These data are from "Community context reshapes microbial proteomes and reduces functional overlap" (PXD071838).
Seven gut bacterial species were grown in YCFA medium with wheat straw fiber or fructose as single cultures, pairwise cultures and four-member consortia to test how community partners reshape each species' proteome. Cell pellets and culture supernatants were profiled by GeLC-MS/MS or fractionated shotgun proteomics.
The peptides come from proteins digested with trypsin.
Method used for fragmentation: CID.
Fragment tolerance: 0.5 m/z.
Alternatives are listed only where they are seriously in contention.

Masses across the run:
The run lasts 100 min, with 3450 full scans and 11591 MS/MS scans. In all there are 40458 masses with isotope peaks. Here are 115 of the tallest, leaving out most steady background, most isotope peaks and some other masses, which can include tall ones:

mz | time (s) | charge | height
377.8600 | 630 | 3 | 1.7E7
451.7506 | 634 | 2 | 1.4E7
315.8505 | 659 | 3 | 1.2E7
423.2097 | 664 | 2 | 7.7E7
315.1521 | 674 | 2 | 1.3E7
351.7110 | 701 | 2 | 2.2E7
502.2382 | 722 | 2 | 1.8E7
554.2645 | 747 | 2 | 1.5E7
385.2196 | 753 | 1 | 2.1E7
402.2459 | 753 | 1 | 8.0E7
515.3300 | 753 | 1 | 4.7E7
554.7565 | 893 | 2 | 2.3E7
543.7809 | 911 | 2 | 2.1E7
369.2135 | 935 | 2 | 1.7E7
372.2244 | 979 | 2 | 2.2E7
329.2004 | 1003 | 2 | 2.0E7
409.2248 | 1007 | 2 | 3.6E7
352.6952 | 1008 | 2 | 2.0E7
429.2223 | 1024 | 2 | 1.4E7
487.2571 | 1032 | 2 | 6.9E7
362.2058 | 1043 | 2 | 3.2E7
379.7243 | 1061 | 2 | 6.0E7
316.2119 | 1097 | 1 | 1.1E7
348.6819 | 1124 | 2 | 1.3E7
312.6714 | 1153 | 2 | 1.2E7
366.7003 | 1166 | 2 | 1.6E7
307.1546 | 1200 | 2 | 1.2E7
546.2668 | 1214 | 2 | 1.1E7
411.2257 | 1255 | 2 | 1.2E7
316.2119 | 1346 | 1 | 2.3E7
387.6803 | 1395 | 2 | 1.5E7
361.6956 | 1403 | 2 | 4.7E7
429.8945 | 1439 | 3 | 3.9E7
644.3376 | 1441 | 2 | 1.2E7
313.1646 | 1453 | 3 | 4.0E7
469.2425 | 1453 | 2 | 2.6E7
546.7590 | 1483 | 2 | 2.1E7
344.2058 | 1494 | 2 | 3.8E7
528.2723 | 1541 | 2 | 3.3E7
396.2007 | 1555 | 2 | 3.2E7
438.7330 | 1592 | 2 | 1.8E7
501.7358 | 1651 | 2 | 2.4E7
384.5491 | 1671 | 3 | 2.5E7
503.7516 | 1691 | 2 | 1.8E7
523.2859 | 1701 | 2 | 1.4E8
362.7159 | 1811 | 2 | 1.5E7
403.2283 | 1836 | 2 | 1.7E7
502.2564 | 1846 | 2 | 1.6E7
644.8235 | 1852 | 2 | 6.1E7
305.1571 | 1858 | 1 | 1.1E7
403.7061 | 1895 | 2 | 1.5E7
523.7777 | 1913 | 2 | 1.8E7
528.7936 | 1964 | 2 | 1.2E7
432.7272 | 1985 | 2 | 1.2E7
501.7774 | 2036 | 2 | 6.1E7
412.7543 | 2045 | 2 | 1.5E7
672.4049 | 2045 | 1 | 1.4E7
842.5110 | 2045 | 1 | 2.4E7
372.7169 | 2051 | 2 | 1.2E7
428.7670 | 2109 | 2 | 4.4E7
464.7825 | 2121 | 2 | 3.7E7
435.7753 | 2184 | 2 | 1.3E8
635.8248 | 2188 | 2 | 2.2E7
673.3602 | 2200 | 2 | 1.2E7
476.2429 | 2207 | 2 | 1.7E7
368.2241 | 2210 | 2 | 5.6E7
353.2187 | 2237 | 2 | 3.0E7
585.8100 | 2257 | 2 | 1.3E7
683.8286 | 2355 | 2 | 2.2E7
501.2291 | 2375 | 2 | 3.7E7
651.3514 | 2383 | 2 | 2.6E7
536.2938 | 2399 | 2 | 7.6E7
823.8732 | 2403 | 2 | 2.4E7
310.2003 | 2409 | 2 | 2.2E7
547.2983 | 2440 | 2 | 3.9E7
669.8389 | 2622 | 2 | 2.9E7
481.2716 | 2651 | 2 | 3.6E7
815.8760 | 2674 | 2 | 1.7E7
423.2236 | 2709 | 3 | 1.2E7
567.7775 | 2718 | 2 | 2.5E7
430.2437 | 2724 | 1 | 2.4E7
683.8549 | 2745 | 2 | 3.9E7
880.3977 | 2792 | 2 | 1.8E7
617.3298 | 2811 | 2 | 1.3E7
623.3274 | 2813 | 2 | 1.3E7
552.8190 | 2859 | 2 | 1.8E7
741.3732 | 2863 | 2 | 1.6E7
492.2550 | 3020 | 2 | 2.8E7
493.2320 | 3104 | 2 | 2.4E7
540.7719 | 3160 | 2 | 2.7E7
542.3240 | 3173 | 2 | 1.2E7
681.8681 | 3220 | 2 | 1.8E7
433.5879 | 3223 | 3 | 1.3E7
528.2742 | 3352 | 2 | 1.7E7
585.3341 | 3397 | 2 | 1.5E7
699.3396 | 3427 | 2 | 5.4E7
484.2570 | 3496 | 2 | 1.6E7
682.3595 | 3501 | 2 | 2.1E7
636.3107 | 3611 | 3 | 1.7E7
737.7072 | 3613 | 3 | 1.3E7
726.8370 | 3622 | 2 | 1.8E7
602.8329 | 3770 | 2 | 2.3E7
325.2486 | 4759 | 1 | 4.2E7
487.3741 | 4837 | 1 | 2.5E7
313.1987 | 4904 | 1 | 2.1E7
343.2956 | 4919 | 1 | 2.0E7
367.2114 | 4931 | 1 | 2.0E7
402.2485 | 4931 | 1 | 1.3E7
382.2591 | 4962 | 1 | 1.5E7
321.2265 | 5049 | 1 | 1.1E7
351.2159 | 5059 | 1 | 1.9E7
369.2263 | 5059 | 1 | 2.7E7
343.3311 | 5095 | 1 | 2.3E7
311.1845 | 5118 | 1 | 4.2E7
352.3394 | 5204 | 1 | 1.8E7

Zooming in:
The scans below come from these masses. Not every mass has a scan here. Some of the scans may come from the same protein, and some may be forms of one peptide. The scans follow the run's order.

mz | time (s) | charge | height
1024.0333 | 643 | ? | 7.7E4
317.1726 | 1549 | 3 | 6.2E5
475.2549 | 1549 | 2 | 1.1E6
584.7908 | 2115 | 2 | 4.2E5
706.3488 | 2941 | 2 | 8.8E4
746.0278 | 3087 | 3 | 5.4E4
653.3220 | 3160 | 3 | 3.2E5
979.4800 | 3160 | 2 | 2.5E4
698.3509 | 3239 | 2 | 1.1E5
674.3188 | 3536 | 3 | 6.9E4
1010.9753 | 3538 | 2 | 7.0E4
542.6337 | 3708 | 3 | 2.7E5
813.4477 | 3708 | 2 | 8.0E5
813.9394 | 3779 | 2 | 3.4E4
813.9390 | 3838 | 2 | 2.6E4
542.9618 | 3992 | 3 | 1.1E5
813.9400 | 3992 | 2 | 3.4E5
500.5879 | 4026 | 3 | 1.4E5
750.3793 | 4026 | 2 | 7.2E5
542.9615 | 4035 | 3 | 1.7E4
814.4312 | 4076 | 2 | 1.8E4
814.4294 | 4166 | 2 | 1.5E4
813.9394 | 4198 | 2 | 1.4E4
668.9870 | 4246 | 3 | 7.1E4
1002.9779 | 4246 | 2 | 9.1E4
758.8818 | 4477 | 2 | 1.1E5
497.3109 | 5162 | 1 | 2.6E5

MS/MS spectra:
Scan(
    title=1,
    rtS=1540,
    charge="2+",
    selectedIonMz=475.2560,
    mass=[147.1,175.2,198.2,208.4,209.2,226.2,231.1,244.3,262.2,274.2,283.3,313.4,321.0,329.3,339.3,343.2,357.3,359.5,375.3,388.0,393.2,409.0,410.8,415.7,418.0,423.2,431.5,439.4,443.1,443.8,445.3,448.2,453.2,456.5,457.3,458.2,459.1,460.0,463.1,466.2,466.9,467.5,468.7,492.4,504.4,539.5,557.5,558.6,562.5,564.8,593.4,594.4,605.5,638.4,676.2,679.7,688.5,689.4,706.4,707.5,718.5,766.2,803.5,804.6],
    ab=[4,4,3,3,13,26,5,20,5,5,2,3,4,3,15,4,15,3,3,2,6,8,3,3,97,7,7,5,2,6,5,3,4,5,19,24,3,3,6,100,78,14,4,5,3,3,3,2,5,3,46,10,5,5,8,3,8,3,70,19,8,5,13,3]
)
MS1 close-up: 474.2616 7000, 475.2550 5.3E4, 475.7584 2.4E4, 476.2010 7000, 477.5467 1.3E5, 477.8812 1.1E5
Labelled peaks: 147.1 (y1 +K); 262.2 (y2 +D); 393.2 (y3 +M); 492.4 (y4 +V); 593.4 (y5 +T); 706.4 (y6 +L); 418.0 (y7²⁺ +K); 244.3 (b2 +DK); 357.3 (b3 +L); 458.2 (b4 +T); 557.5 (b5 +V); 803.5 (b7 +MD); 375.3 (y3-H2O); 226.2 (b2-H2O); 339.3 (b3-H2O); 329.3 (a3); 466.2 (precursor-H2O²⁺); 459.1 (b4 M+1); 594.4 (y5 M+1); 707.5 (y6 M+1); 804.6 (b7 M+1)
Proposed sequence: DKLTVMDK
ID confidence: confident
Source protein: Isoleucine--tRNA ligase (ileS, A0A1M6B3W7, Butyrivibrio fibrisolvens)

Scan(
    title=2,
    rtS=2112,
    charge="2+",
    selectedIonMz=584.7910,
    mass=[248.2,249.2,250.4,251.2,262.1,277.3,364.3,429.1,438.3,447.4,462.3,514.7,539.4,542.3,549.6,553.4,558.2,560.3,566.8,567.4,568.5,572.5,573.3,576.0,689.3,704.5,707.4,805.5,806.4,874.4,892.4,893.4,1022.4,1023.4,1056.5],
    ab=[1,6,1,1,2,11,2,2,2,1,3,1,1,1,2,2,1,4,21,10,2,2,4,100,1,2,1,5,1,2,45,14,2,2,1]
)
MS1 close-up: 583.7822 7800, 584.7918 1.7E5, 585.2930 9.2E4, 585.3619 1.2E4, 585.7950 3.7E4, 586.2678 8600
Labelled peaks: 462.3 (y4); 805.5 (y7 +TIE); 892.4 (y8 +S); 277.3 (b2 +LY); 364.3 (b3 +S); 573.3 (y5-H2O); 874.4 (y8-H2O); 560.3 (b5-H2O); 249.2 (a2); 576.0 (precursor-H2O²⁺); 806.4 (y7 M+1); 893.4 (y8 M+1)
Proposed sequence: LYSTIEEADK
ID confidence: confident
Source protein: Isoleucine--tRNA ligase (ileS, A0A1M6B3W7, Butyrivibrio fibrisolvens)

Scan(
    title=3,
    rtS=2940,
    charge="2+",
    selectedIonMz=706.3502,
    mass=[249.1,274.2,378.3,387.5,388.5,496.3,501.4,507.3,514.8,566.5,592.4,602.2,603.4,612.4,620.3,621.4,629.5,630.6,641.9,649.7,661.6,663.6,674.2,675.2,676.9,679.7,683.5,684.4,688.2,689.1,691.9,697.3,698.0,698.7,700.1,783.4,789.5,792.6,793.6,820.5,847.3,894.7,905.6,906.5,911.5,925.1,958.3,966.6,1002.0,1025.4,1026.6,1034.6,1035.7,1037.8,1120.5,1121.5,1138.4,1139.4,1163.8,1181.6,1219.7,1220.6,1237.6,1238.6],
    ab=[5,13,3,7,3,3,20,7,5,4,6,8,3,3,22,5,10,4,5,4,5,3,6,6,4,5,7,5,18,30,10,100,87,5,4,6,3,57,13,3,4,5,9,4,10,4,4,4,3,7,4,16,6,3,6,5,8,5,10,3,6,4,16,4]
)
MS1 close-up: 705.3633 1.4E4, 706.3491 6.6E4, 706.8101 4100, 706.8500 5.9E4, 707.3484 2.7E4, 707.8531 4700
Labelled peaks: 274.2 (y2 +VR); 387.5 (y3 +L); 501.4 (y4 +N); 629.5 (y5 +Q); 792.6 (y6 +Y); 905.6 (y7 +I); 1034.6 (y8 +E); 1163.8 (y9 +E); 249.1 (b2 +M(+15.99)T); 378.3 (b3 +E); 507.3 (b4 +E); 620.3 (b5 +I); 783.4 (b6 +Y); 911.5 (b7 +Q); 1025.4 (b8 +N); 1237.6 (b10 +LV); 612.4 (y5-NH3); 602.2 (b5-H2O); 1120.5 (b9-H2O); 1219.7 (b10-H2O); 697.3 (precursor-H2O²⁺); 603.4 (b5-H2O M+1); 621.4 (b5 M+1); 630.6 (y5 M+1); 793.6 (y6 M+1); 906.5 (y7 M+1); 1026.6 (b8 M+1); 1035.7 (y8 M+1); 1238.6 (b10 M+1)
Proposed sequence: M(+15.99)TEEIYQNLVR
ID confidence: confident
Source protein: Isoleucine--tRNA ligase (ileS, A0A1M6B3W7, Butyrivibrio fibrisolvens)

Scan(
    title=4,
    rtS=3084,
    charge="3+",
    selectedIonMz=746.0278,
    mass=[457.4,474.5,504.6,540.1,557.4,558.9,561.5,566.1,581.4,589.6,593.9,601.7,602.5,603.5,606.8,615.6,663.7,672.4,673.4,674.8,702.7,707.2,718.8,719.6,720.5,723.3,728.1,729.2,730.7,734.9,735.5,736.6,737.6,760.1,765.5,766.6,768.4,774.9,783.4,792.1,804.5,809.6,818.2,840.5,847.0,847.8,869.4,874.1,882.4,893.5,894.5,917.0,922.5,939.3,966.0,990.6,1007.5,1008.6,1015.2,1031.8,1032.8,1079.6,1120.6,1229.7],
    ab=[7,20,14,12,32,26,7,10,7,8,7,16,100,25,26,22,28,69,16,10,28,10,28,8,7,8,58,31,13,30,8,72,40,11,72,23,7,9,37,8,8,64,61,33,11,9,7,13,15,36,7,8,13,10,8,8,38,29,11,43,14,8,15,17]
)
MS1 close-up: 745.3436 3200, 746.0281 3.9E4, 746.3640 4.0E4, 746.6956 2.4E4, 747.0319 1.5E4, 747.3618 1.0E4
Labelled peaks: 474.5 (y4); 602.5 (y6 +GA); 765.5 (y7 +Y); 893.5 (y8 +Q); 1007.5 (y9 +N); 504.6 (y9²⁺); 1120.6 (y10 +L); 840.5 (y15²⁺); 557.4 (b6); 558.9 (b11²⁺); 1229.7 (b12 +L); 615.6 (b12²⁺); 736.6 (b14²⁺ +NQ); 818.2 (b15²⁺ +Y); 1031.8 (b20²⁺); 457.4 (y4-NH3); 990.6 (y9-NH3); 966.0 (b19-H2O²⁺); 672.4 (b7 or b13²⁺); 603.5 (y6 M+1); 766.6 (y7 M+1); 894.5 (y8 M+1); 1008.6 (y9 M+1)
Proposed sequence: SKGNAVDPM(+15.99)EALNQYGADAIR
ID confidence: confident
Source protein: Isoleucine--tRNA ligase (ileS, A0A1M6B3W7, Butyrivibrio fibrisolvens)

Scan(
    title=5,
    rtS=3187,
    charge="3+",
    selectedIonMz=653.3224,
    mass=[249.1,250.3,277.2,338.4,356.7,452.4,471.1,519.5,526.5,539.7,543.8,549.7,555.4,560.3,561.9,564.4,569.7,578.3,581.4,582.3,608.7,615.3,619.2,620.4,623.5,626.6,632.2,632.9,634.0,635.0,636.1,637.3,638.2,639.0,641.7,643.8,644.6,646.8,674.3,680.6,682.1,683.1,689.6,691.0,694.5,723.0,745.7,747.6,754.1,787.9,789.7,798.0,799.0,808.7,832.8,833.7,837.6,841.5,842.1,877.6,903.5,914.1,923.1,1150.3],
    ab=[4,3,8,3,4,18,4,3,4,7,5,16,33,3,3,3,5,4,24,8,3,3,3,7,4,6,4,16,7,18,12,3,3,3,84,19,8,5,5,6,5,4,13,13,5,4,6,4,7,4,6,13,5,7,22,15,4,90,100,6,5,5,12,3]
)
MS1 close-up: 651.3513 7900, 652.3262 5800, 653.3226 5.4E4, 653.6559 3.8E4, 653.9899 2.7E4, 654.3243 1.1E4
Labelled peaks: 338.4 (y2 +YR); 452.4 (y3 +N); 581.4 (y4 +E); 694.5 (y5 +L); 561.9 (y9²⁺); 626.6 (y10²⁺ +E); 691.0 (y11²⁺ +E); 747.6 (y12²⁺ +I); 798.0 (y13²⁺ +T); 841.5 (y14²⁺ +S); 923.1 (y15²⁺ +Y); 277.2 (b2 +LY); 578.3 (b5 +STI); 632.9 (b11²⁺); 689.6 (b12²⁺ +L); 754.1 (b13²⁺ +E); 832.8 (y14-H2O²⁺); 555.4 (y14-H2O³⁺); 582.3 (y4 M+1)
Proposed sequence: LYSTIEEADKNLENYR
ID confidence: confident
Source protein: Isoleucine--tRNA ligase (ileS, A0A1M6B3W7, Butyrivibrio fibrisolvens)

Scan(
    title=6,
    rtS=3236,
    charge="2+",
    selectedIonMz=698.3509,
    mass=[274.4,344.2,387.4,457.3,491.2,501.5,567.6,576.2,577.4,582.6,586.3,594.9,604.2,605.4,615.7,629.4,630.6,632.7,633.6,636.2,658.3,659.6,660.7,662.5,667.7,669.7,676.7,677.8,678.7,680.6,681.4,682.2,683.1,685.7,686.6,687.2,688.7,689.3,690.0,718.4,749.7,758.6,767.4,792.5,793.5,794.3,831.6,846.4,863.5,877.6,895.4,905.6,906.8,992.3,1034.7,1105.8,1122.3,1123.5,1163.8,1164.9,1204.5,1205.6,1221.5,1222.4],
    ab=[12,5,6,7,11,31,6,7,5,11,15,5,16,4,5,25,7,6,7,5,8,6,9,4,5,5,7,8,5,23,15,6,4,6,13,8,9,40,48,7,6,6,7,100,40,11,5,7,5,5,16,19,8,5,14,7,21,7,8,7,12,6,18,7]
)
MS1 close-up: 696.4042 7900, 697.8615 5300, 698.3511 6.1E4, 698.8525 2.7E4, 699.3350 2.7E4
Relative to scan 3, this peptide measures about 16.00 Da lighter. Shared peaks include scan 3's y2, y3, y4, y5, y6, y7, y8 and y9. Moved by the same mass: scan 3's b4 to 491.2, b5 to 604.2, b6 to 767.4, b7 to 895.4, b10 to 1221.5.
Labelled peaks: 274.4 (y2 +VR); 387.4 (y3 +L); 501.5 (y4 +N); 629.4 (y5 +Q); 792.5 (y6 +Y); 905.6 (y7 +I); 1034.7 (y8 +E); 1163.8 (y9 +E); 582.6 (y9²⁺); 491.2 (b4); 604.2 (b5 +I); 767.4 (b6 +Y); 895.4 (b7 +Q); 1122.3 (b9 +NL); 1221.5 (b10 +V); 344.2 (b3-H2O); 586.3 (b5-H2O); 992.3 (b8-NH3); 1204.5 (b10-NH3); 689.3 (precursor-H2O²⁺); 605.4 (b5 M+1); 630.6 (y5 M+1); 793.5 (y6 M+1); 1123.5 (b9 M+1); 1164.9 (y9 M+1); 1205.6 (b10-NH3 M+1); 1222.4 (b10 M+1)
Proposed sequence: MTEEIYQNLVR
ID confidence: confident
Source protein: Isoleucine--tRNA ligase (ileS, A0A1M6B3W7, Butyrivibrio fibrisolvens)

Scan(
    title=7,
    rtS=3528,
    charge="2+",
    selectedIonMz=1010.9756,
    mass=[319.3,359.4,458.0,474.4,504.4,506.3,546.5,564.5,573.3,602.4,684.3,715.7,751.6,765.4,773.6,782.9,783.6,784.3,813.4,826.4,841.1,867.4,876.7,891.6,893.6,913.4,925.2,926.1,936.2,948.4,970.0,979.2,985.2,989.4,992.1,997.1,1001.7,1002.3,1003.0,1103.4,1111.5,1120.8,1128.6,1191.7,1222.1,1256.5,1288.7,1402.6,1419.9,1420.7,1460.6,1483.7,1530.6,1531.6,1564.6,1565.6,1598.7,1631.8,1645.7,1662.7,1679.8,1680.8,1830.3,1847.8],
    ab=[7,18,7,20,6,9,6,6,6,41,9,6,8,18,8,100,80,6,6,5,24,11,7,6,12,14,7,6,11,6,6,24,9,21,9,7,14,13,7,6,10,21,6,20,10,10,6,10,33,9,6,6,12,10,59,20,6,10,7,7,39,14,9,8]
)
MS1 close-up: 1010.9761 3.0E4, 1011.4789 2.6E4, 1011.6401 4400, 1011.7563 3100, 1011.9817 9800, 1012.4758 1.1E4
Compared with scan 4, this peptide measures about 215.12 Da lighter. Recurring here: scan 4's y4, y6, y7, y8, y9²⁺ and y10.
Labelled peaks: 359.4 (y3 +AIR); 474.4 (y4 +D); 602.4 (y6 +GA); 765.4 (y7 +Y); 893.6 (y8 +Q); 504.4 (y9²⁺ +N); 1120.8 (y10 +L); 1191.7 (y11 +A); 1564.6 (y14 +PM(+15.99)E); 782.9 (y14²⁺); 1679.8 (y15 +D); 1128.6 (b11); 1256.5 (b12 +Q); 1419.9 (b13 +Y); 1662.7 (b16 +GAD); 989.4 (y9-H2O); 684.3 (b7-NH3); 813.4 (b8-NH3); 1111.5 (b11-NH3); 1402.6 (b13-NH3); 1530.6 (b15-NH3); 1645.7 (b16-NH3); 1002.3 (precursor-H2O²⁺); 1420.7 (b13 M+1); 1531.6 (b15-NH3 M+1); 1565.6 (y14 M+1); 1680.8 (y15 M+1)
Proposed sequence: GNAVDPM(+15.99)EALNQYGADAIR
ID confidence: confident
Source protein: Isoleucine--tRNA ligase (ileS, A0A1M6B3W7, Butyrivibrio fibrisolvens)

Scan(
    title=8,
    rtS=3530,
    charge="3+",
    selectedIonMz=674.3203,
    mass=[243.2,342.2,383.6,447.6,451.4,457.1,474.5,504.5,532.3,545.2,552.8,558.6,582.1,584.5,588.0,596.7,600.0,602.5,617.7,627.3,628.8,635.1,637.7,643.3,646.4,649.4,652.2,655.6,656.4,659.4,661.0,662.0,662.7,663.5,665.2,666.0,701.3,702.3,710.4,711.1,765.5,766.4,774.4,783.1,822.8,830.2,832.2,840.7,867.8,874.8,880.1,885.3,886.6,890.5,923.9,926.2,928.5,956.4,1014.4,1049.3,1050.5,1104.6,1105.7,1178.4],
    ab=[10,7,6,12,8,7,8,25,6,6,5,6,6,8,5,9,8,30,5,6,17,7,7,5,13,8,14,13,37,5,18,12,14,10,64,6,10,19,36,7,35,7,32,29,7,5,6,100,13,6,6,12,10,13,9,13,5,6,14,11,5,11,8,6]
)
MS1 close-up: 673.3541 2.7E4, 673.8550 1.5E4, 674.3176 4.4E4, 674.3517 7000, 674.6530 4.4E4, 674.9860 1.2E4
Same neutral mass as scan 7, in a different charge state and at about the same time. The peaks in common include scan 7's y6, y7, y9²⁺ and y14²⁺.
Labelled peaks: 545.2 (y5); 602.5 (y6 +G); 765.5 (y7 +Y); 447.6 (y8²⁺ +Q); 504.5 (y9²⁺ +N); 596.7 (y11²⁺ +AL); 661.0 (y12²⁺ +E); 783.1 (y14²⁺ +PM(+15.99)); 840.7 (y15²⁺ +D); 243.2 (b3 +GNA); 457.1 (b5 +VD); 701.3 (b7 +PM(+15.99)); 830.2 (b8 +E); 451.4 (b9²⁺ +A); 1014.4 (b10 +L); 628.8 (b12²⁺ +NQ); 710.4 (b13²⁺ +Y); 774.4 (b15²⁺ +GA); 867.8 (b17²⁺ +DA); 923.9 (b18²⁺ +I); 766.4 (y7 M+1)
Proposed sequence: GNAVDPM(+15.99)EALNQYGADAIR
ID confidence: confident
Source protein: Isoleucine--tRNA ligase (ileS, A0A1M6B3W7, Butyrivibrio fibrisolvens)

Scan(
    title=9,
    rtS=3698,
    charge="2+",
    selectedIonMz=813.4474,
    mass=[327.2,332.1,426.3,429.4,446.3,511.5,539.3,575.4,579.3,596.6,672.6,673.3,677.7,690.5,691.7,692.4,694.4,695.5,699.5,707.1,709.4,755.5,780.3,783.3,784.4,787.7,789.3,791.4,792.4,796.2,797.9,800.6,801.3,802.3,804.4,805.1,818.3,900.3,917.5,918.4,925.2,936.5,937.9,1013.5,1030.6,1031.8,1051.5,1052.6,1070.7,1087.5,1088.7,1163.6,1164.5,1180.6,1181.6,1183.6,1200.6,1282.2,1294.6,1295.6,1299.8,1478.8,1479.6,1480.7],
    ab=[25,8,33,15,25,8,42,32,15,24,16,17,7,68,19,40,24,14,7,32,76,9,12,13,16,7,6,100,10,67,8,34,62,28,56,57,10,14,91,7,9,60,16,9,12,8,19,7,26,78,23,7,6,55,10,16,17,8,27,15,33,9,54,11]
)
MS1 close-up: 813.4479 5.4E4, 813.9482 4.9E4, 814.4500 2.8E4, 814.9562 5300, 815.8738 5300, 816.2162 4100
Labelled peaks: 332.1 (y3 +GQK); 446.3 (y4 +N); 575.4 (y5 +E); 690.5 (y6 +D); 818.3 (y7 +Q); 917.5 (y8 +V); 1030.6 (y9 +L); 1087.5 (y10 +G); 1200.6 (y11 +L); 1299.8 (y12 +V); 707.1 (y13²⁺ +I); 327.2 (b3 +NVI); 426.3 (b4 +V); 539.3 (b5 +L); 596.6 (b6 +G); 709.4 (b7 +L); 936.5 (b9 +VQ); 1051.5 (b10 +D); 1180.6 (b11 +E); 1294.6 (b12 +N); 1479.6 (b14 +GQ); 673.3 (y6-NH3); 900.3 (y8-NH3); 1013.5 (y9-NH3); 1183.6 (y11-NH3); 579.3 (b6-NH3); 1163.6 (b11-NH3); 804.4 (precursor-H2O²⁺); 1031.8 (y9 M+1); 1052.6 (b10 M+1); 1088.7 (y10 M+1); 1164.5 (b11-NH3 M+1); 1181.6 (b11 M+1); 1295.6 (b12 M+1); 1480.7 (b14 M+1)
Proposed sequence: NVIVLGLVQDENGQK
ID confidence: confident
Source protein: Isoleucine--tRNA ligase (ileS, A0A1M6B3W7, Butyrivibrio fibrisolvens)

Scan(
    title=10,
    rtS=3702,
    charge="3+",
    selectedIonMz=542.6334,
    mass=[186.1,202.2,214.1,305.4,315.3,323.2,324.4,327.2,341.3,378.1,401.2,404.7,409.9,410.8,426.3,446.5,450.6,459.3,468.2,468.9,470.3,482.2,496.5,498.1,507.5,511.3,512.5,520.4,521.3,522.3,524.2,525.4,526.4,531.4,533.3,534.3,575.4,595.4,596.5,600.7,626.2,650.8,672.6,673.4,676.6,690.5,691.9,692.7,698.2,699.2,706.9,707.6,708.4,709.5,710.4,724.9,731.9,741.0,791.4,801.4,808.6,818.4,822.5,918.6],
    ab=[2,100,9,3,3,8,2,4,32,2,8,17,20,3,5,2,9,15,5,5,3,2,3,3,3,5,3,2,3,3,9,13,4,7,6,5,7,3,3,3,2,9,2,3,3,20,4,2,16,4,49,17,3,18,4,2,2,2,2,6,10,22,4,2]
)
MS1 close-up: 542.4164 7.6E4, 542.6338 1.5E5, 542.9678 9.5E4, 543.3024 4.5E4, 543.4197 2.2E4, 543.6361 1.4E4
The same neutral mass as scan 9, in a different charge state and at about the same time. Shared peaks include scan 9's b3, b4, b7, y5, y6, y7 and y13²⁺.
Labelled peaks: 575.4 (y5); 690.5 (y6 +D); 818.4 (y7 +Q); 409.9 (y7²⁺); 459.3 (y8²⁺ +V); 650.8 (y12²⁺); 706.9 (y13²⁺ +I); 214.1 (b2 +NV); 327.2 (b3 +I); 426.3 (b4 +V); 709.5 (b7 +LGL); 808.6 (b8 +V); 404.7 (b8²⁺); 468.9 (b9²⁺ +Q); 676.6 (b13²⁺); 315.3 (y3-NH3); 801.4 (y7-NH3); 918.6 (b9-H2O); 710.4 (b7 M+1)
Proposed sequence: NVIVLGLVQDENGQK
ID confidence: confident
Source protein: Isoleucine--tRNA ligase (ileS, A0A1M6B3W7, Butyrivibrio fibrisolvens)

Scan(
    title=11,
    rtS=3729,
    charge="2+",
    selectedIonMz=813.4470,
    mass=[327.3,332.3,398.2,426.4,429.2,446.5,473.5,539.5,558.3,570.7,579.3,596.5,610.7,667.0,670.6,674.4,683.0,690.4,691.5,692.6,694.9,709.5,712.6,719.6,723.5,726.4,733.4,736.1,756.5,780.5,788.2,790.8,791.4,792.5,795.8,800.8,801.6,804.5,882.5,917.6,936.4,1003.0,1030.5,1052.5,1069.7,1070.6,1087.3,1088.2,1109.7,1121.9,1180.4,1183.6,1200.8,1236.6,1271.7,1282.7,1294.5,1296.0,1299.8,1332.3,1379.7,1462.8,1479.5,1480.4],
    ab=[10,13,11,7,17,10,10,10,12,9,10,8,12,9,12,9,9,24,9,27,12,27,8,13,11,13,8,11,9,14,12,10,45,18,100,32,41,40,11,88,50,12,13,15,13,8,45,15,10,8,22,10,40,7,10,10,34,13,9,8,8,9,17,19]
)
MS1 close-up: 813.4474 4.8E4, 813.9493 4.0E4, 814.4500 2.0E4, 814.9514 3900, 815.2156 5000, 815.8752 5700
The same precursor as scan 9. The peaks in common include that scan's b14, y3, y6, y8, y9, y10, y11 and y12.
Labelled peaks: 332.3 (y3 +GQK); 690.4 (y6 +DEN); 917.6 (y8 +VQ); 1030.5 (y9 +L); 1087.3 (y10 +G); 1200.8 (y11 +L); 1299.8 (y12 +V); 756.5 (y14²⁺ +VI); 327.3 (b3 +NVI); 426.4 (b4 +V); 596.5 (b6 +LG); 709.5 (b7 +L); 936.4 (b9 +VQ); 1180.4 (b11 +DE); 1294.5 (b12 +N); 1479.5 (b14 +GQ); 1282.7 (y12-NH3); 579.3 (b6-NH3); 791.4 (b8-NH3); 398.2 (a4); 804.5 (precursor-H2O²⁺); 691.5 (y6 M+1); 792.5 (b8-NH3 M+1); 1088.2 (y10 M+1); 1480.4 (b14 M+1)
Proposed sequence: NVIVLGLVQDENGQK
ID confidence: confident
Source protein: Isoleucine--tRNA ligase (ileS, A0A1M6B3W7, Butyrivibrio fibrisolvens)

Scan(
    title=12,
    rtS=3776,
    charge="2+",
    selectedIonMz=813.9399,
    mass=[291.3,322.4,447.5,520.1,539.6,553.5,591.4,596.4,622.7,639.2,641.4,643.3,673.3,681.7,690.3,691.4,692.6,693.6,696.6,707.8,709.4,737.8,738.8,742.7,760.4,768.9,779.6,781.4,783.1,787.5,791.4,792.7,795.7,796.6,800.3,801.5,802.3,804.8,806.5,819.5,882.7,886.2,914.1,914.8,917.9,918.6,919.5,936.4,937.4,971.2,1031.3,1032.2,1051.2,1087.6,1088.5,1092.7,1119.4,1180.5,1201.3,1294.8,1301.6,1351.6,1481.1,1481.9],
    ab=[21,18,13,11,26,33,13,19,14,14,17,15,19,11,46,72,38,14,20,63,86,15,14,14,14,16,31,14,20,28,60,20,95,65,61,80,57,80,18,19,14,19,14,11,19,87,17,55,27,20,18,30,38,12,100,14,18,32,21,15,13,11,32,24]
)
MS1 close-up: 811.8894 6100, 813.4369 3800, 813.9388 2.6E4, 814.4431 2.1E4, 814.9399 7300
Labelled peaks: 691.4 (y6); 819.5 (y7 +Q); 918.6 (y8 +V); 1031.3 (y9 +L); 1088.5 (y10 +G); 707.8 (y13²⁺ +IVL); 539.6 (b5); 596.4 (b6 +G); 709.4 (b7 +L); 936.4 (b9 +VQ); 1180.5 (b11 +DE); 673.3 (y6-H2O); 804.8 (precursor-H2O²⁺); 919.5 (y8 M+1); 937.4 (b9 M+1)
Proposed sequence: NVIVLGLVQDEN(+0.98)GQK
ID confidence: possible
Runners-up: NVIVLGLVQDENGQ(+0.98)K [possible]; NVIVLGLVQ(+0.98)DENGQK [unlikely]
Source protein: Isoleucine--tRNA ligase (ileS, A0A1M6B3W7, Butyrivibrio fibrisolvens)

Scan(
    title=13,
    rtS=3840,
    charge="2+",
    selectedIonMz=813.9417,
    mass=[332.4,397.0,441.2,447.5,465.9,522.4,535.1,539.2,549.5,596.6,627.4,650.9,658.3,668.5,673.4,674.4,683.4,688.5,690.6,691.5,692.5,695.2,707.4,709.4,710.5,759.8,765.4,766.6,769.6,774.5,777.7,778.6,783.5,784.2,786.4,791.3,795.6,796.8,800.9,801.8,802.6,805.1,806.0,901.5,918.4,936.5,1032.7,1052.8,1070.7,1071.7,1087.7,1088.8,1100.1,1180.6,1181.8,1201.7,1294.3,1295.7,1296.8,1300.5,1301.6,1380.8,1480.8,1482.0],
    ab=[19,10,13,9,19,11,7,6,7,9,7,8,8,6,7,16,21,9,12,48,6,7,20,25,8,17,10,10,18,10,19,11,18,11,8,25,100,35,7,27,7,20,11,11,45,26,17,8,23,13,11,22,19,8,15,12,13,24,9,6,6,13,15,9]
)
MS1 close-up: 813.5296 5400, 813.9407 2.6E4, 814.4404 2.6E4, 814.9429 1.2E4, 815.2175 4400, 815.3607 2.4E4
Compared with scan 9, this peptide measures about 0.99 Da heavier. Recurring here: scan 9's b5, b6, b7, b9, b11, y3 and y13²⁺.
Labelled peaks: 332.4 (y3 +GQK); 918.4 (y8); 1088.8 (y10 +GL); 1201.7 (y11 +L); 1300.5 (y12 +V); 650.9 (y12²⁺); 707.4 (y13²⁺ +I); 539.2 (b5); 596.6 (b6 +G); 709.4 (b7 +L); 936.5 (b9 +VQ); 1180.6 (b11 +DE); 1295.7 (b12 +N(+0.98)); 1480.8 (b14 +GQ); 673.4 (y6-H2O); 901.5 (y8-NH3); 1070.7 (y10-H2O); 522.4 (b5-NH3); 691.5 (y6 or b7-H2O); 805.1 (precursor-H2O²⁺); 710.5 (b7 M+1); 1071.7 (y10-H2O M+1); 1296.8 (b12 M+1); 1301.6 (y12 M+1); 1482.0 (b14 M+1)
Proposed sequence: NVIVLGLVQDEN(+0.98)GQK
ID confidence: probable
Source protein: Isoleucine--tRNA ligase (ileS, A0A1M6B3W7, Butyrivibrio fibrisolvens)

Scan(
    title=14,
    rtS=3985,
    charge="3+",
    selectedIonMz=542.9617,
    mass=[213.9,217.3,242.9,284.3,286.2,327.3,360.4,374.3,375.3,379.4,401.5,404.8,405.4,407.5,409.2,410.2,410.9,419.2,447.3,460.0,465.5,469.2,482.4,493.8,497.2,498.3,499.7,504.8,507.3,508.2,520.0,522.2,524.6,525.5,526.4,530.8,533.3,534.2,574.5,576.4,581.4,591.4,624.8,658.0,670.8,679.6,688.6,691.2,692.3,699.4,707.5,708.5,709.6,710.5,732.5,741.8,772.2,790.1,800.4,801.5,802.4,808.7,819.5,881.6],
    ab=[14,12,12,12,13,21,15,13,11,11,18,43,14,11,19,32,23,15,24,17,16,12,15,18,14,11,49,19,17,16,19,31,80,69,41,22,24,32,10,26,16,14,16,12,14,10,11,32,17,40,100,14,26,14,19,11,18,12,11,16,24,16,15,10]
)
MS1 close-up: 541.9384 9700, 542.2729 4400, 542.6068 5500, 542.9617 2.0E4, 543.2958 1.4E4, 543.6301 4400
Relative to scan 9, the neutral mass is about 0.98 Da heavier. Shared peaks include scan 9's b3, b7 and y13²⁺.
Labelled peaks: 447.3 (y4); 576.4 (y5 +E); 691.2 (y6 +D); 410.2 (y7²⁺ +Q); 707.5 (y13²⁺); 327.3 (b3 +NVI); 709.6 (b7); 808.7 (b8 +V); 404.8 (b8²⁺); 460.0 (y8²⁺ or b9-H2O²⁺); 692.3 (y6 M+1); 710.5 (b7 M+1)
Proposed sequence: NVIVLGLVQDEN(+0.98)GQK
ID confidence: probable
Runners-up: NVIVLGLVQDENGQ(+0.98)K [unlikely]
Source protein: Isoleucine--tRNA ligase (ileS, A0A1M6B3W7, Butyrivibrio fibrisolvens)

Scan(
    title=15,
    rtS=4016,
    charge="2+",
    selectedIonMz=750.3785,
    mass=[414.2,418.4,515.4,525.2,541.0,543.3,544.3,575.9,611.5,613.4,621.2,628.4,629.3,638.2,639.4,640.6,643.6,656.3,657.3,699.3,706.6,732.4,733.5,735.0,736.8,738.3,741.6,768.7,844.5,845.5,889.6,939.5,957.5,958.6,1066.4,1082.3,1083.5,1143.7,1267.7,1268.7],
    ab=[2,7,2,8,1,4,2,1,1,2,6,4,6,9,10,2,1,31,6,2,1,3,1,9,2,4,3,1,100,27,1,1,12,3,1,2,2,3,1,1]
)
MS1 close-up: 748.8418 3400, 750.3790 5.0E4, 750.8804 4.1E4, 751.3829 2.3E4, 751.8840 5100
Labelled peaks: 418.4 (y4); 844.5 (y8); 957.5 (y9 +I); 1143.7 (y10 +W); 629.3 (y11²⁺ +N); 543.3 (b4); 656.3 (b5 +I); 1268.7 (b11); 525.2 (b4-H2O); 638.2 (b5-H2O); 639.4 (b5-NH3); 628.4 (a5); 741.6 (precursor-H2O²⁺); 544.3 (b4 M+1); 640.6 (b5-NH3 M+1); 657.3 (b5 M+1); 845.5 (y8 M+1); 958.6 (y9 M+1)
Proposed sequence: EINWIPESIGEGR
ID confidence: confident
Source protein: Isoleucine--tRNA ligase (ileS, A0A1M6B3W7, Butyrivibrio fibrisolvens)

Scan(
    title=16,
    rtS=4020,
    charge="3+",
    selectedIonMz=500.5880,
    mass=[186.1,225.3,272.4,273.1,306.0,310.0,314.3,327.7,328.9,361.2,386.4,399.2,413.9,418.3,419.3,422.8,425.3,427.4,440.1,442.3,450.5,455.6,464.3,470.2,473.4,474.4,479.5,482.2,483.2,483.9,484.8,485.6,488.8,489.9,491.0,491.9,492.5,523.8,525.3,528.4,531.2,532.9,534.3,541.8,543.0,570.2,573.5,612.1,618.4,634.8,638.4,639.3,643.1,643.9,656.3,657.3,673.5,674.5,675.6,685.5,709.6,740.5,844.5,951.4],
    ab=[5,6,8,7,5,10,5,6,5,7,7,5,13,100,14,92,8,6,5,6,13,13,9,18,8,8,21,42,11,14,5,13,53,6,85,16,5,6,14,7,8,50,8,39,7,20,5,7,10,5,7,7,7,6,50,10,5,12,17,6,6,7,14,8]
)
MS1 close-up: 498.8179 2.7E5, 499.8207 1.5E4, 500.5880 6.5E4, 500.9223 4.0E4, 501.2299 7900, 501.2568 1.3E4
Same neutral mass as scan 15, at another charge and at about the same time. The peaks in common include that scan's b5, y4 and y8.
Labelled peaks: 361.2 (y3 +EGR); 418.3 (y4 +G); 531.2 (y5 +I); 618.4 (y6 +S); 310.0 (y6²⁺); 844.5 (y8 +PE); 422.8 (y8²⁺); 479.5 (y9²⁺ +I); 272.4 (b4²⁺); 656.3 (b5 +I); 485.6 (b8²⁺ +PES); 541.8 (b9²⁺ +I); 570.2 (b10²⁺ +G); 634.8 (b11²⁺ +E); 413.9 (y8-H2O²⁺); 525.3 (b4-H2O); 638.4 (b5-H2O); 951.4 (b8-H2O); 532.9 (b9-H2O²⁺); 419.3 (y4 M+1); 657.3 (b5 M+1)
Proposed sequence: EINWIPESIGEGR
ID confidence: confident
Source protein: Isoleucine--tRNA ligase (ileS, A0A1M6B3W7, Butyrivibrio fibrisolvens)

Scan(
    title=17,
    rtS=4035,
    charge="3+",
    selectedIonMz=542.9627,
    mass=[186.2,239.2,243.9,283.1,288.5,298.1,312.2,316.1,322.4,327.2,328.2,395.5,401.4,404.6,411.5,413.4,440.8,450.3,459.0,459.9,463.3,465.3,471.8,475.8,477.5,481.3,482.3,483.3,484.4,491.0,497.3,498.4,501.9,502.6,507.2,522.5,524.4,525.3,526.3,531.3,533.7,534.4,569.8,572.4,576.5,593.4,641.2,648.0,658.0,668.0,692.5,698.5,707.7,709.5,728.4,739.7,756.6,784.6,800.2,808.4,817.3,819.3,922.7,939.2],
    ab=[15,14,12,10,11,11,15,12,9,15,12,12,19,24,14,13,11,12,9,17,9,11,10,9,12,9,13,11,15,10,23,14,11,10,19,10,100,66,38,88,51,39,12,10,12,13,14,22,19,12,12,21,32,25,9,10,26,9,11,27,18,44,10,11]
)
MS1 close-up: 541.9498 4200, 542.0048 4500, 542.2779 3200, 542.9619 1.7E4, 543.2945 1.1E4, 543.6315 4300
Labelled peaks: 819.3 (y7); 707.7 (y13²⁺); 327.2 (b3 +NVI); 709.5 (b7); 808.4 (b8 +V); 459.9 (y8²⁺ or b9-H2O²⁺)
Proposed sequence: NVIVLGLVQDEN(+0.98)GQK
ID confidence: unlikely
Runners-up: NVIVLGLVQDENGQ(+0.98)K [unlikely]
Source protein: Isoleucine--tRNA ligase (ileS, A0A1M6B3W7, Butyrivibrio fibrisolvens), if the peptide is right

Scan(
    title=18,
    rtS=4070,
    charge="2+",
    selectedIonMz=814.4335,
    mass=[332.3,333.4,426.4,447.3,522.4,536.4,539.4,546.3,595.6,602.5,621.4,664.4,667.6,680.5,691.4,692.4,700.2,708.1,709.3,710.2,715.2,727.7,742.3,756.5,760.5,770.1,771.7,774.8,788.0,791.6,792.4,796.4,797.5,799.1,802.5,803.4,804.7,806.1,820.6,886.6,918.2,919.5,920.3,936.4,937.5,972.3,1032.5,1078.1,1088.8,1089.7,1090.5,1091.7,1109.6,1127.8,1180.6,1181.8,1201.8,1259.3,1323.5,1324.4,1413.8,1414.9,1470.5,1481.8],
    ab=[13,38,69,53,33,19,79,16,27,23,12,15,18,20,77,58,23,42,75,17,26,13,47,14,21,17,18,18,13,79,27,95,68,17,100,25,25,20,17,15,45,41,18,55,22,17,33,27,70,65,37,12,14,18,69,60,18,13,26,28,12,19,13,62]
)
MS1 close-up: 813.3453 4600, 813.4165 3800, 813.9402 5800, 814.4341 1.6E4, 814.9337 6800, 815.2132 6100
Relative to scan 9, the neutral mass is about 1.97 Da heavier. The peaks in common include scan 9's b4, b5 and y3.
Labelled peaks: 332.3 (y3 +GQK); 447.3 (y4 +N(+0.98)); 691.4 (y6 +DE); 820.6 (y7 +Q(+0.98)); 919.5 (y8 +V); 1032.5 (y9 +L); 1414.9 (y13); 708.1 (y13²⁺); 426.4 (b4); 539.4 (b5 +L); 1481.8 (b14); 536.4 (y10-H2O²⁺); 522.4 (b5-NH3); 791.6 (b8-NH3); 792.4 (b8-NH3 M+1)
Proposed sequence: NVIVLGLVQ(+0.98)DEN(+0.98)GQK
ID confidence: likely
Runners-up: NVIVLGLVQDEN(+0.98)GQ(+0.98)K [unlikely]; NVIVLGLVQ(+0.98)DENGQ(+0.98)K [unlikely]
Source protein: Isoleucine--tRNA ligase (ileS, A0A1M6B3W7, Butyrivibrio fibrisolvens)

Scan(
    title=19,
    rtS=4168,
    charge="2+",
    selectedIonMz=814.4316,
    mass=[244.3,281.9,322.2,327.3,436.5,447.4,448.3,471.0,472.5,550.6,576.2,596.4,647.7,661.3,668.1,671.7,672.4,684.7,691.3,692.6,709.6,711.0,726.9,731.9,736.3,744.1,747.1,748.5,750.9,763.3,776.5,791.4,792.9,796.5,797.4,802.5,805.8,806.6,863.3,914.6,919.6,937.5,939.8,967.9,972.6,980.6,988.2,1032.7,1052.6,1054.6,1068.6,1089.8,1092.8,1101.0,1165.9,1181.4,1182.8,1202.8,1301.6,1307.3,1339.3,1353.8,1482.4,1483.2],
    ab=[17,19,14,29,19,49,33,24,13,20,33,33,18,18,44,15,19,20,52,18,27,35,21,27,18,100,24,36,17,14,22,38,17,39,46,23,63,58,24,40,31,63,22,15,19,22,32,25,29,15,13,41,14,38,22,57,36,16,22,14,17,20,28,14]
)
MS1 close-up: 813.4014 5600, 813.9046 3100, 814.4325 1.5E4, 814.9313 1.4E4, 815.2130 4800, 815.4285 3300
Relative to scan 14, the neutral mass is about 0.99 Da heavier. Recurring here: scan 14's b3, b7, y4, y5 and y6.
Labelled peaks: 447.4 (y4); 576.2 (y5 +E); 691.3 (y6 +D); 1032.7 (y9 +LVQ(+0.98)); 1089.8 (y10 +G); 1202.8 (y11 +L); 1301.6 (y12 +V); 327.3 (b3 +NVI); 596.4 (b6 +VLG); 709.6 (b7 +L); 937.5 (b9 +VQ(+0.98)); 1052.6 (b10 +D); 1353.8 (b13 +EN(+0.98)G); 692.6 (b7-NH3); 919.6 (y8 or b9-H2O); 805.8 (precursor-H2O²⁺)
Proposed sequence: NVIVLGLVQ(+0.98)DEN(+0.98)GQK
ID confidence: likely
Runners-up: NVIVLGLVQ(+0.98)DENGQ(+0.98)K [unlikely]
Source protein: Isoleucine--tRNA ligase (ileS, A0A1M6B3W7, Butyrivibrio fibrisolvens)

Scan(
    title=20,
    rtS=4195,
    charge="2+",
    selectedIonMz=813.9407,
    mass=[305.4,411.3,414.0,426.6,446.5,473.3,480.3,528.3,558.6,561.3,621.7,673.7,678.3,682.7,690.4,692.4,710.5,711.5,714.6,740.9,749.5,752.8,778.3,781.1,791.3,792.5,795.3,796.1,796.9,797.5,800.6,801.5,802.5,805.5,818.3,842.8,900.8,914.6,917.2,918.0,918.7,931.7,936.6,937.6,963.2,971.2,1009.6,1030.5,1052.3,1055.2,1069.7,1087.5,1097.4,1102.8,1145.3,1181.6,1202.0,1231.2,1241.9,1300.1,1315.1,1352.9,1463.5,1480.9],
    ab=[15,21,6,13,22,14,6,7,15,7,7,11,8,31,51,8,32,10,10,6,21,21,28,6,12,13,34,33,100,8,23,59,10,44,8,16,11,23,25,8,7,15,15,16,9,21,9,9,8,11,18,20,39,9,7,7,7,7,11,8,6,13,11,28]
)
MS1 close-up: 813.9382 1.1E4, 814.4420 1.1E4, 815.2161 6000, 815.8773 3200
Against scan 9, the neutral mass is about 0.99 Da heavier. Recurring here: that scan's y4, y6, y7, y9 and y10.
Labelled peaks: 446.5 (y4); 690.4 (y6 +DE); 818.3 (y7 +Q); 1030.5 (y9 +LV); 1087.5 (y10 +G); 710.5 (b7); 937.6 (b9 +VQ); 1181.6 (b11 +DE); 1352.9 (b13 +NG); 1480.9 (b14 +Q); 692.4 (b7-H2O); 792.5 (b8-NH3); 711.5 (b7 M+1)
Proposed sequence: N(+0.98)VIVLGLVQDENGQK
ID confidence: probable
Source protein: Isoleucine--tRNA ligase (ileS, A0A1M6B3W7, Butyrivibrio fibrisolvens)

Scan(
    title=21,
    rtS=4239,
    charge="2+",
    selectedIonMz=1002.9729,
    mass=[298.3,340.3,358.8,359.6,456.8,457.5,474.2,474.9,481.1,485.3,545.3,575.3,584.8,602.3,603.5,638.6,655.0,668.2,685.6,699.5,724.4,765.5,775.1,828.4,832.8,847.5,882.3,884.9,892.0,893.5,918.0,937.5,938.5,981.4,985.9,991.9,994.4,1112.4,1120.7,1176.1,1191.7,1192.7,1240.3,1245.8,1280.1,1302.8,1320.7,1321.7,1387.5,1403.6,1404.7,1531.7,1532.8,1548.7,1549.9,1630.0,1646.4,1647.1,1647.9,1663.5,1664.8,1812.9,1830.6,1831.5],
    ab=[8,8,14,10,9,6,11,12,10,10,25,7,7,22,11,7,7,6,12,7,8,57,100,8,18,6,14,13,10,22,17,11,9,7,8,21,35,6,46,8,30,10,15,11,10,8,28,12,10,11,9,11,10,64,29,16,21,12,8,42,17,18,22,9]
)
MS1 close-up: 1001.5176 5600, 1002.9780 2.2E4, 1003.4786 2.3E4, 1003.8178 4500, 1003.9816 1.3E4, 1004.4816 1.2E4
Compared with scan 7, the neutral mass is about 16.01 Da lighter. The peaks in common include that scan's y4, y6, y7, y8, y10 and y11. Shifted by that mass, divided by the ion's charge: scan 7's b11 to 1112.4, b13 to 1403.6, y14 to 1548.7, y14²⁺ to 775.1, y15 to 1663.5.
Labelled peaks: 474.2 (y4); 545.3 (y5 +A); 602.3 (y6 +G); 765.5 (y7 +Y); 893.5 (y8 +Q); 1120.7 (y10 +LN); 1191.7 (y11 +A); 1320.7 (y12 +E); 1548.7 (y14 +PM); 775.1 (y14²⁺); 1663.5 (y15 +D); 882.3 (y16²⁺ +V); 1112.4 (b11); 1403.6 (b13 +QY); 1531.7 (b15 +GA); 1830.6 (b18 +DAI); 668.2 (b7-NH3); 981.4 (b10-NH3); 1812.9 (b18-H2O); 994.4 (precursor-H2O²⁺); 603.5 (y6 M+1); 1192.7 (y11 M+1); 1321.7 (y12 M+1); 1404.7 (b13 M+1); 1532.8 (b15 M+1); 1549.9 (y14 M+1); 1831.5 (b18 M+1)
Proposed sequence: GNAVDPMEALNQYGADAIR
ID confidence: confident
Source protein: Isoleucine--tRNA ligase (ileS, A0A1M6B3W7, Butyrivibrio fibrisolvens)

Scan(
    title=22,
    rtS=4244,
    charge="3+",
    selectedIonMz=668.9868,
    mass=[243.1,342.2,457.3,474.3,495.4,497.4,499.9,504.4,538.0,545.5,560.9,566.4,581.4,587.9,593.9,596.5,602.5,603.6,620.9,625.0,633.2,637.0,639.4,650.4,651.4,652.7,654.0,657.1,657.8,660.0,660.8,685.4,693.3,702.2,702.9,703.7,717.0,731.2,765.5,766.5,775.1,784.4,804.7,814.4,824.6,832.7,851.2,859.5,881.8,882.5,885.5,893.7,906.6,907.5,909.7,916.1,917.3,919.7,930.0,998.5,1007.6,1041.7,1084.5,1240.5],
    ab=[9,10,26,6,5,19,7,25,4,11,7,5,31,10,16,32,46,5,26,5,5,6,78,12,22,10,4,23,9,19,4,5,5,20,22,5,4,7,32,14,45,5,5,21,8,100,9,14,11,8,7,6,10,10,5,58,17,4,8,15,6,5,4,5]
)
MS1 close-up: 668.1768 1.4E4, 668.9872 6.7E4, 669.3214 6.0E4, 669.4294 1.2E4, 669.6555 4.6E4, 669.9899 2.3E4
The same neutral mass as scan 21, in a different charge state and at about the same time. Recurring here: scan 21's y4, y5, y6, y7 and y14²⁺.
Labelled peaks: 474.3 (y4); 545.5 (y5 +A); 602.5 (y6 +G); 765.5 (y7 +Y); 1007.6 (y9 +NQ); 504.4 (y9²⁺); 560.9 (y10²⁺ +L); 596.5 (y11²⁺ +A); 775.1 (y14²⁺ +PME); 832.7 (y15²⁺ +D); 881.8 (y16²⁺ +V); 243.1 (b3 +GNA); 342.2 (b4 +V); 457.3 (b5 +D); 685.4 (b7 +PM); 814.4 (b8 +E); 885.5 (b9 +A); 998.5 (b10 +L); 499.9 (b10²⁺); 1240.5 (b12 +NQ); 620.9 (b12²⁺); 859.5 (b17²⁺); 916.1 (b18²⁺ +I); 495.4 (y9-H2O²⁺); 603.6 (y6 M+1)
Proposed sequence: GNAVDPMEALNQYGADAIR
ID confidence: confident
Source protein: Isoleucine--tRNA ligase (ileS, A0A1M6B3W7, Butyrivibrio fibrisolvens)

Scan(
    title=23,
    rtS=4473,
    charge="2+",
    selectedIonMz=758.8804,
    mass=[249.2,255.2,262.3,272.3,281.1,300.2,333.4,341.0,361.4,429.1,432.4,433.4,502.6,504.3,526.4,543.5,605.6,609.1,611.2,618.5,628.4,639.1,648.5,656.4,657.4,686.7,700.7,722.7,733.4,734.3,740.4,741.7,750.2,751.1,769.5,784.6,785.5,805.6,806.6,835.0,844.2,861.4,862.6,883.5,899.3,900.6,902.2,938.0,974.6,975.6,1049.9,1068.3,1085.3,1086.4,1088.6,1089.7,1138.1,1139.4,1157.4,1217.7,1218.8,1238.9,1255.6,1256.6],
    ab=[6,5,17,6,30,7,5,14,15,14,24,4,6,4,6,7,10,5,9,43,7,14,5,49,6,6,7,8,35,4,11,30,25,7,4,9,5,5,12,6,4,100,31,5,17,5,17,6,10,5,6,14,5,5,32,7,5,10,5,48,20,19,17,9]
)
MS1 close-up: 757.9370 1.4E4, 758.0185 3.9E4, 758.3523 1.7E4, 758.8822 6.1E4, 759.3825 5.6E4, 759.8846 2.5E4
Labelled peaks: 262.3 (y2 +SR); 361.4 (y3 +V); 432.4 (y4 +A); 618.5 (y5 +W); 733.4 (y6 +D); 861.4 (y7 +Q); 974.6 (y8 +I); 1088.6 (y9 +N); 1217.7 (y10 +E); 300.2 (b2 +WL); 429.1 (b3 +E); 656.4 (b5 +NI); 784.6 (b6 +Q); 899.3 (b7 +D); 1255.6 (b10 +WAV); 526.4 (b4-NH3); 272.3 (a2); 628.4 (a5); 750.2 (precursor-H2O²⁺); 433.4 (y4 M+1); 657.4 (b5 M+1); 734.3 (y6 M+1); 785.5 (b6 M+1); 862.6 (y7 M+1); 975.6 (y8 M+1); 1089.7 (y9 M+1); 1218.8 (y10 M+1); 1256.6 (b10 M+1)
Proposed sequence: WLENIQDWAVSR
ID confidence: confident
Source protein: Isoleucine--tRNA ligase (ileS, A0A1M6B3W7, Butyrivibrio fibrisolvens)

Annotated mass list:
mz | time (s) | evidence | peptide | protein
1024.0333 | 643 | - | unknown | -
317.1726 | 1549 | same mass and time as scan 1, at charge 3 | DKLTVMDK | ileS
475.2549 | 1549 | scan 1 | DKLTVMDK | ileS
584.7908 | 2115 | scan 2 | LYSTIEEADK | ileS
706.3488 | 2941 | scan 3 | M(+15.99)TEEIYQNLVR | ileS
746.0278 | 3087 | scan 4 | SKGNAVDPM(+15.99)EALNQYGADAIR | ileS
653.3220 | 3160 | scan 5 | LYSTIEEADKNLENYR | ileS
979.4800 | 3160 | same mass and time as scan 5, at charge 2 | LYSTIEEADKNLENYR | ileS
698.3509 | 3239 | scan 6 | MTEEIYQNLVR | ileS
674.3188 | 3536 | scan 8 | GNAVDPM(+15.99)EALNQYGADAIR | ileS
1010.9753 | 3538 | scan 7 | GNAVDPM(+15.99)EALNQYGADAIR | ileS
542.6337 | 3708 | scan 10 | NVIVLGLVQDENGQK | ileS
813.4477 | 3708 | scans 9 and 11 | NVIVLGLVQDENGQK | ileS
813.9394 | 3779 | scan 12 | NVIVLGLVQDEN(+0.98)GQK (site uncertain) | ileS
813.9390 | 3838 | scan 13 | NVIVLGLVQDEN(+0.98)GQK | ileS
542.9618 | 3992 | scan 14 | NVIVLGLVQDEN(+0.98)GQK (site uncertain) | ileS
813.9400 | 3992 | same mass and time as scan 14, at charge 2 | NVIVLGLVQDEN(+0.98)GQK (site uncertain) | ileS
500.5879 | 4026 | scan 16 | EINWIPESIGEGR | ileS
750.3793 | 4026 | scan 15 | EINWIPESIGEGR | ileS
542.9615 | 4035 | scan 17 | NVIVLGLVQDEN(+0.98)GQK (only a guess) | ileS, if the peptide is right
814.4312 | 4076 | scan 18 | NVIVLGLVQ(+0.98)DEN(+0.98)GQK (site uncertain) | ileS
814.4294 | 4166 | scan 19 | NVIVLGLVQ(+0.98)DEN(+0.98)GQK (site uncertain) | ileS
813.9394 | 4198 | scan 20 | N(+0.98)VIVLGLVQDENGQK | ileS
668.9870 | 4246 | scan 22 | GNAVDPMEALNQYGADAIR | ileS
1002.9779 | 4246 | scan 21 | GNAVDPMEALNQYGADAIR | ileS
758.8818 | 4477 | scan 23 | WLENIQDWAVSR | ileS
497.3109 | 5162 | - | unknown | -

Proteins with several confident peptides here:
- Scans 1, 2, 3, 4, 5, 6, 7, 8, 9, 10, 11, 12, 13, 14, 15, 16, 18, 19, 20, 21, 22 and 23: 9 peptides of Isoleucine--tRNA ligase (ileS, A0A1M6B3W7, Butyrivibrio fibrisolvens). These scans cover residues 450-462, 466-477, 607-621, 625-645, 702-709, 715-730 and 791-801 of its 1073 residues. Scan 17 may belong here too.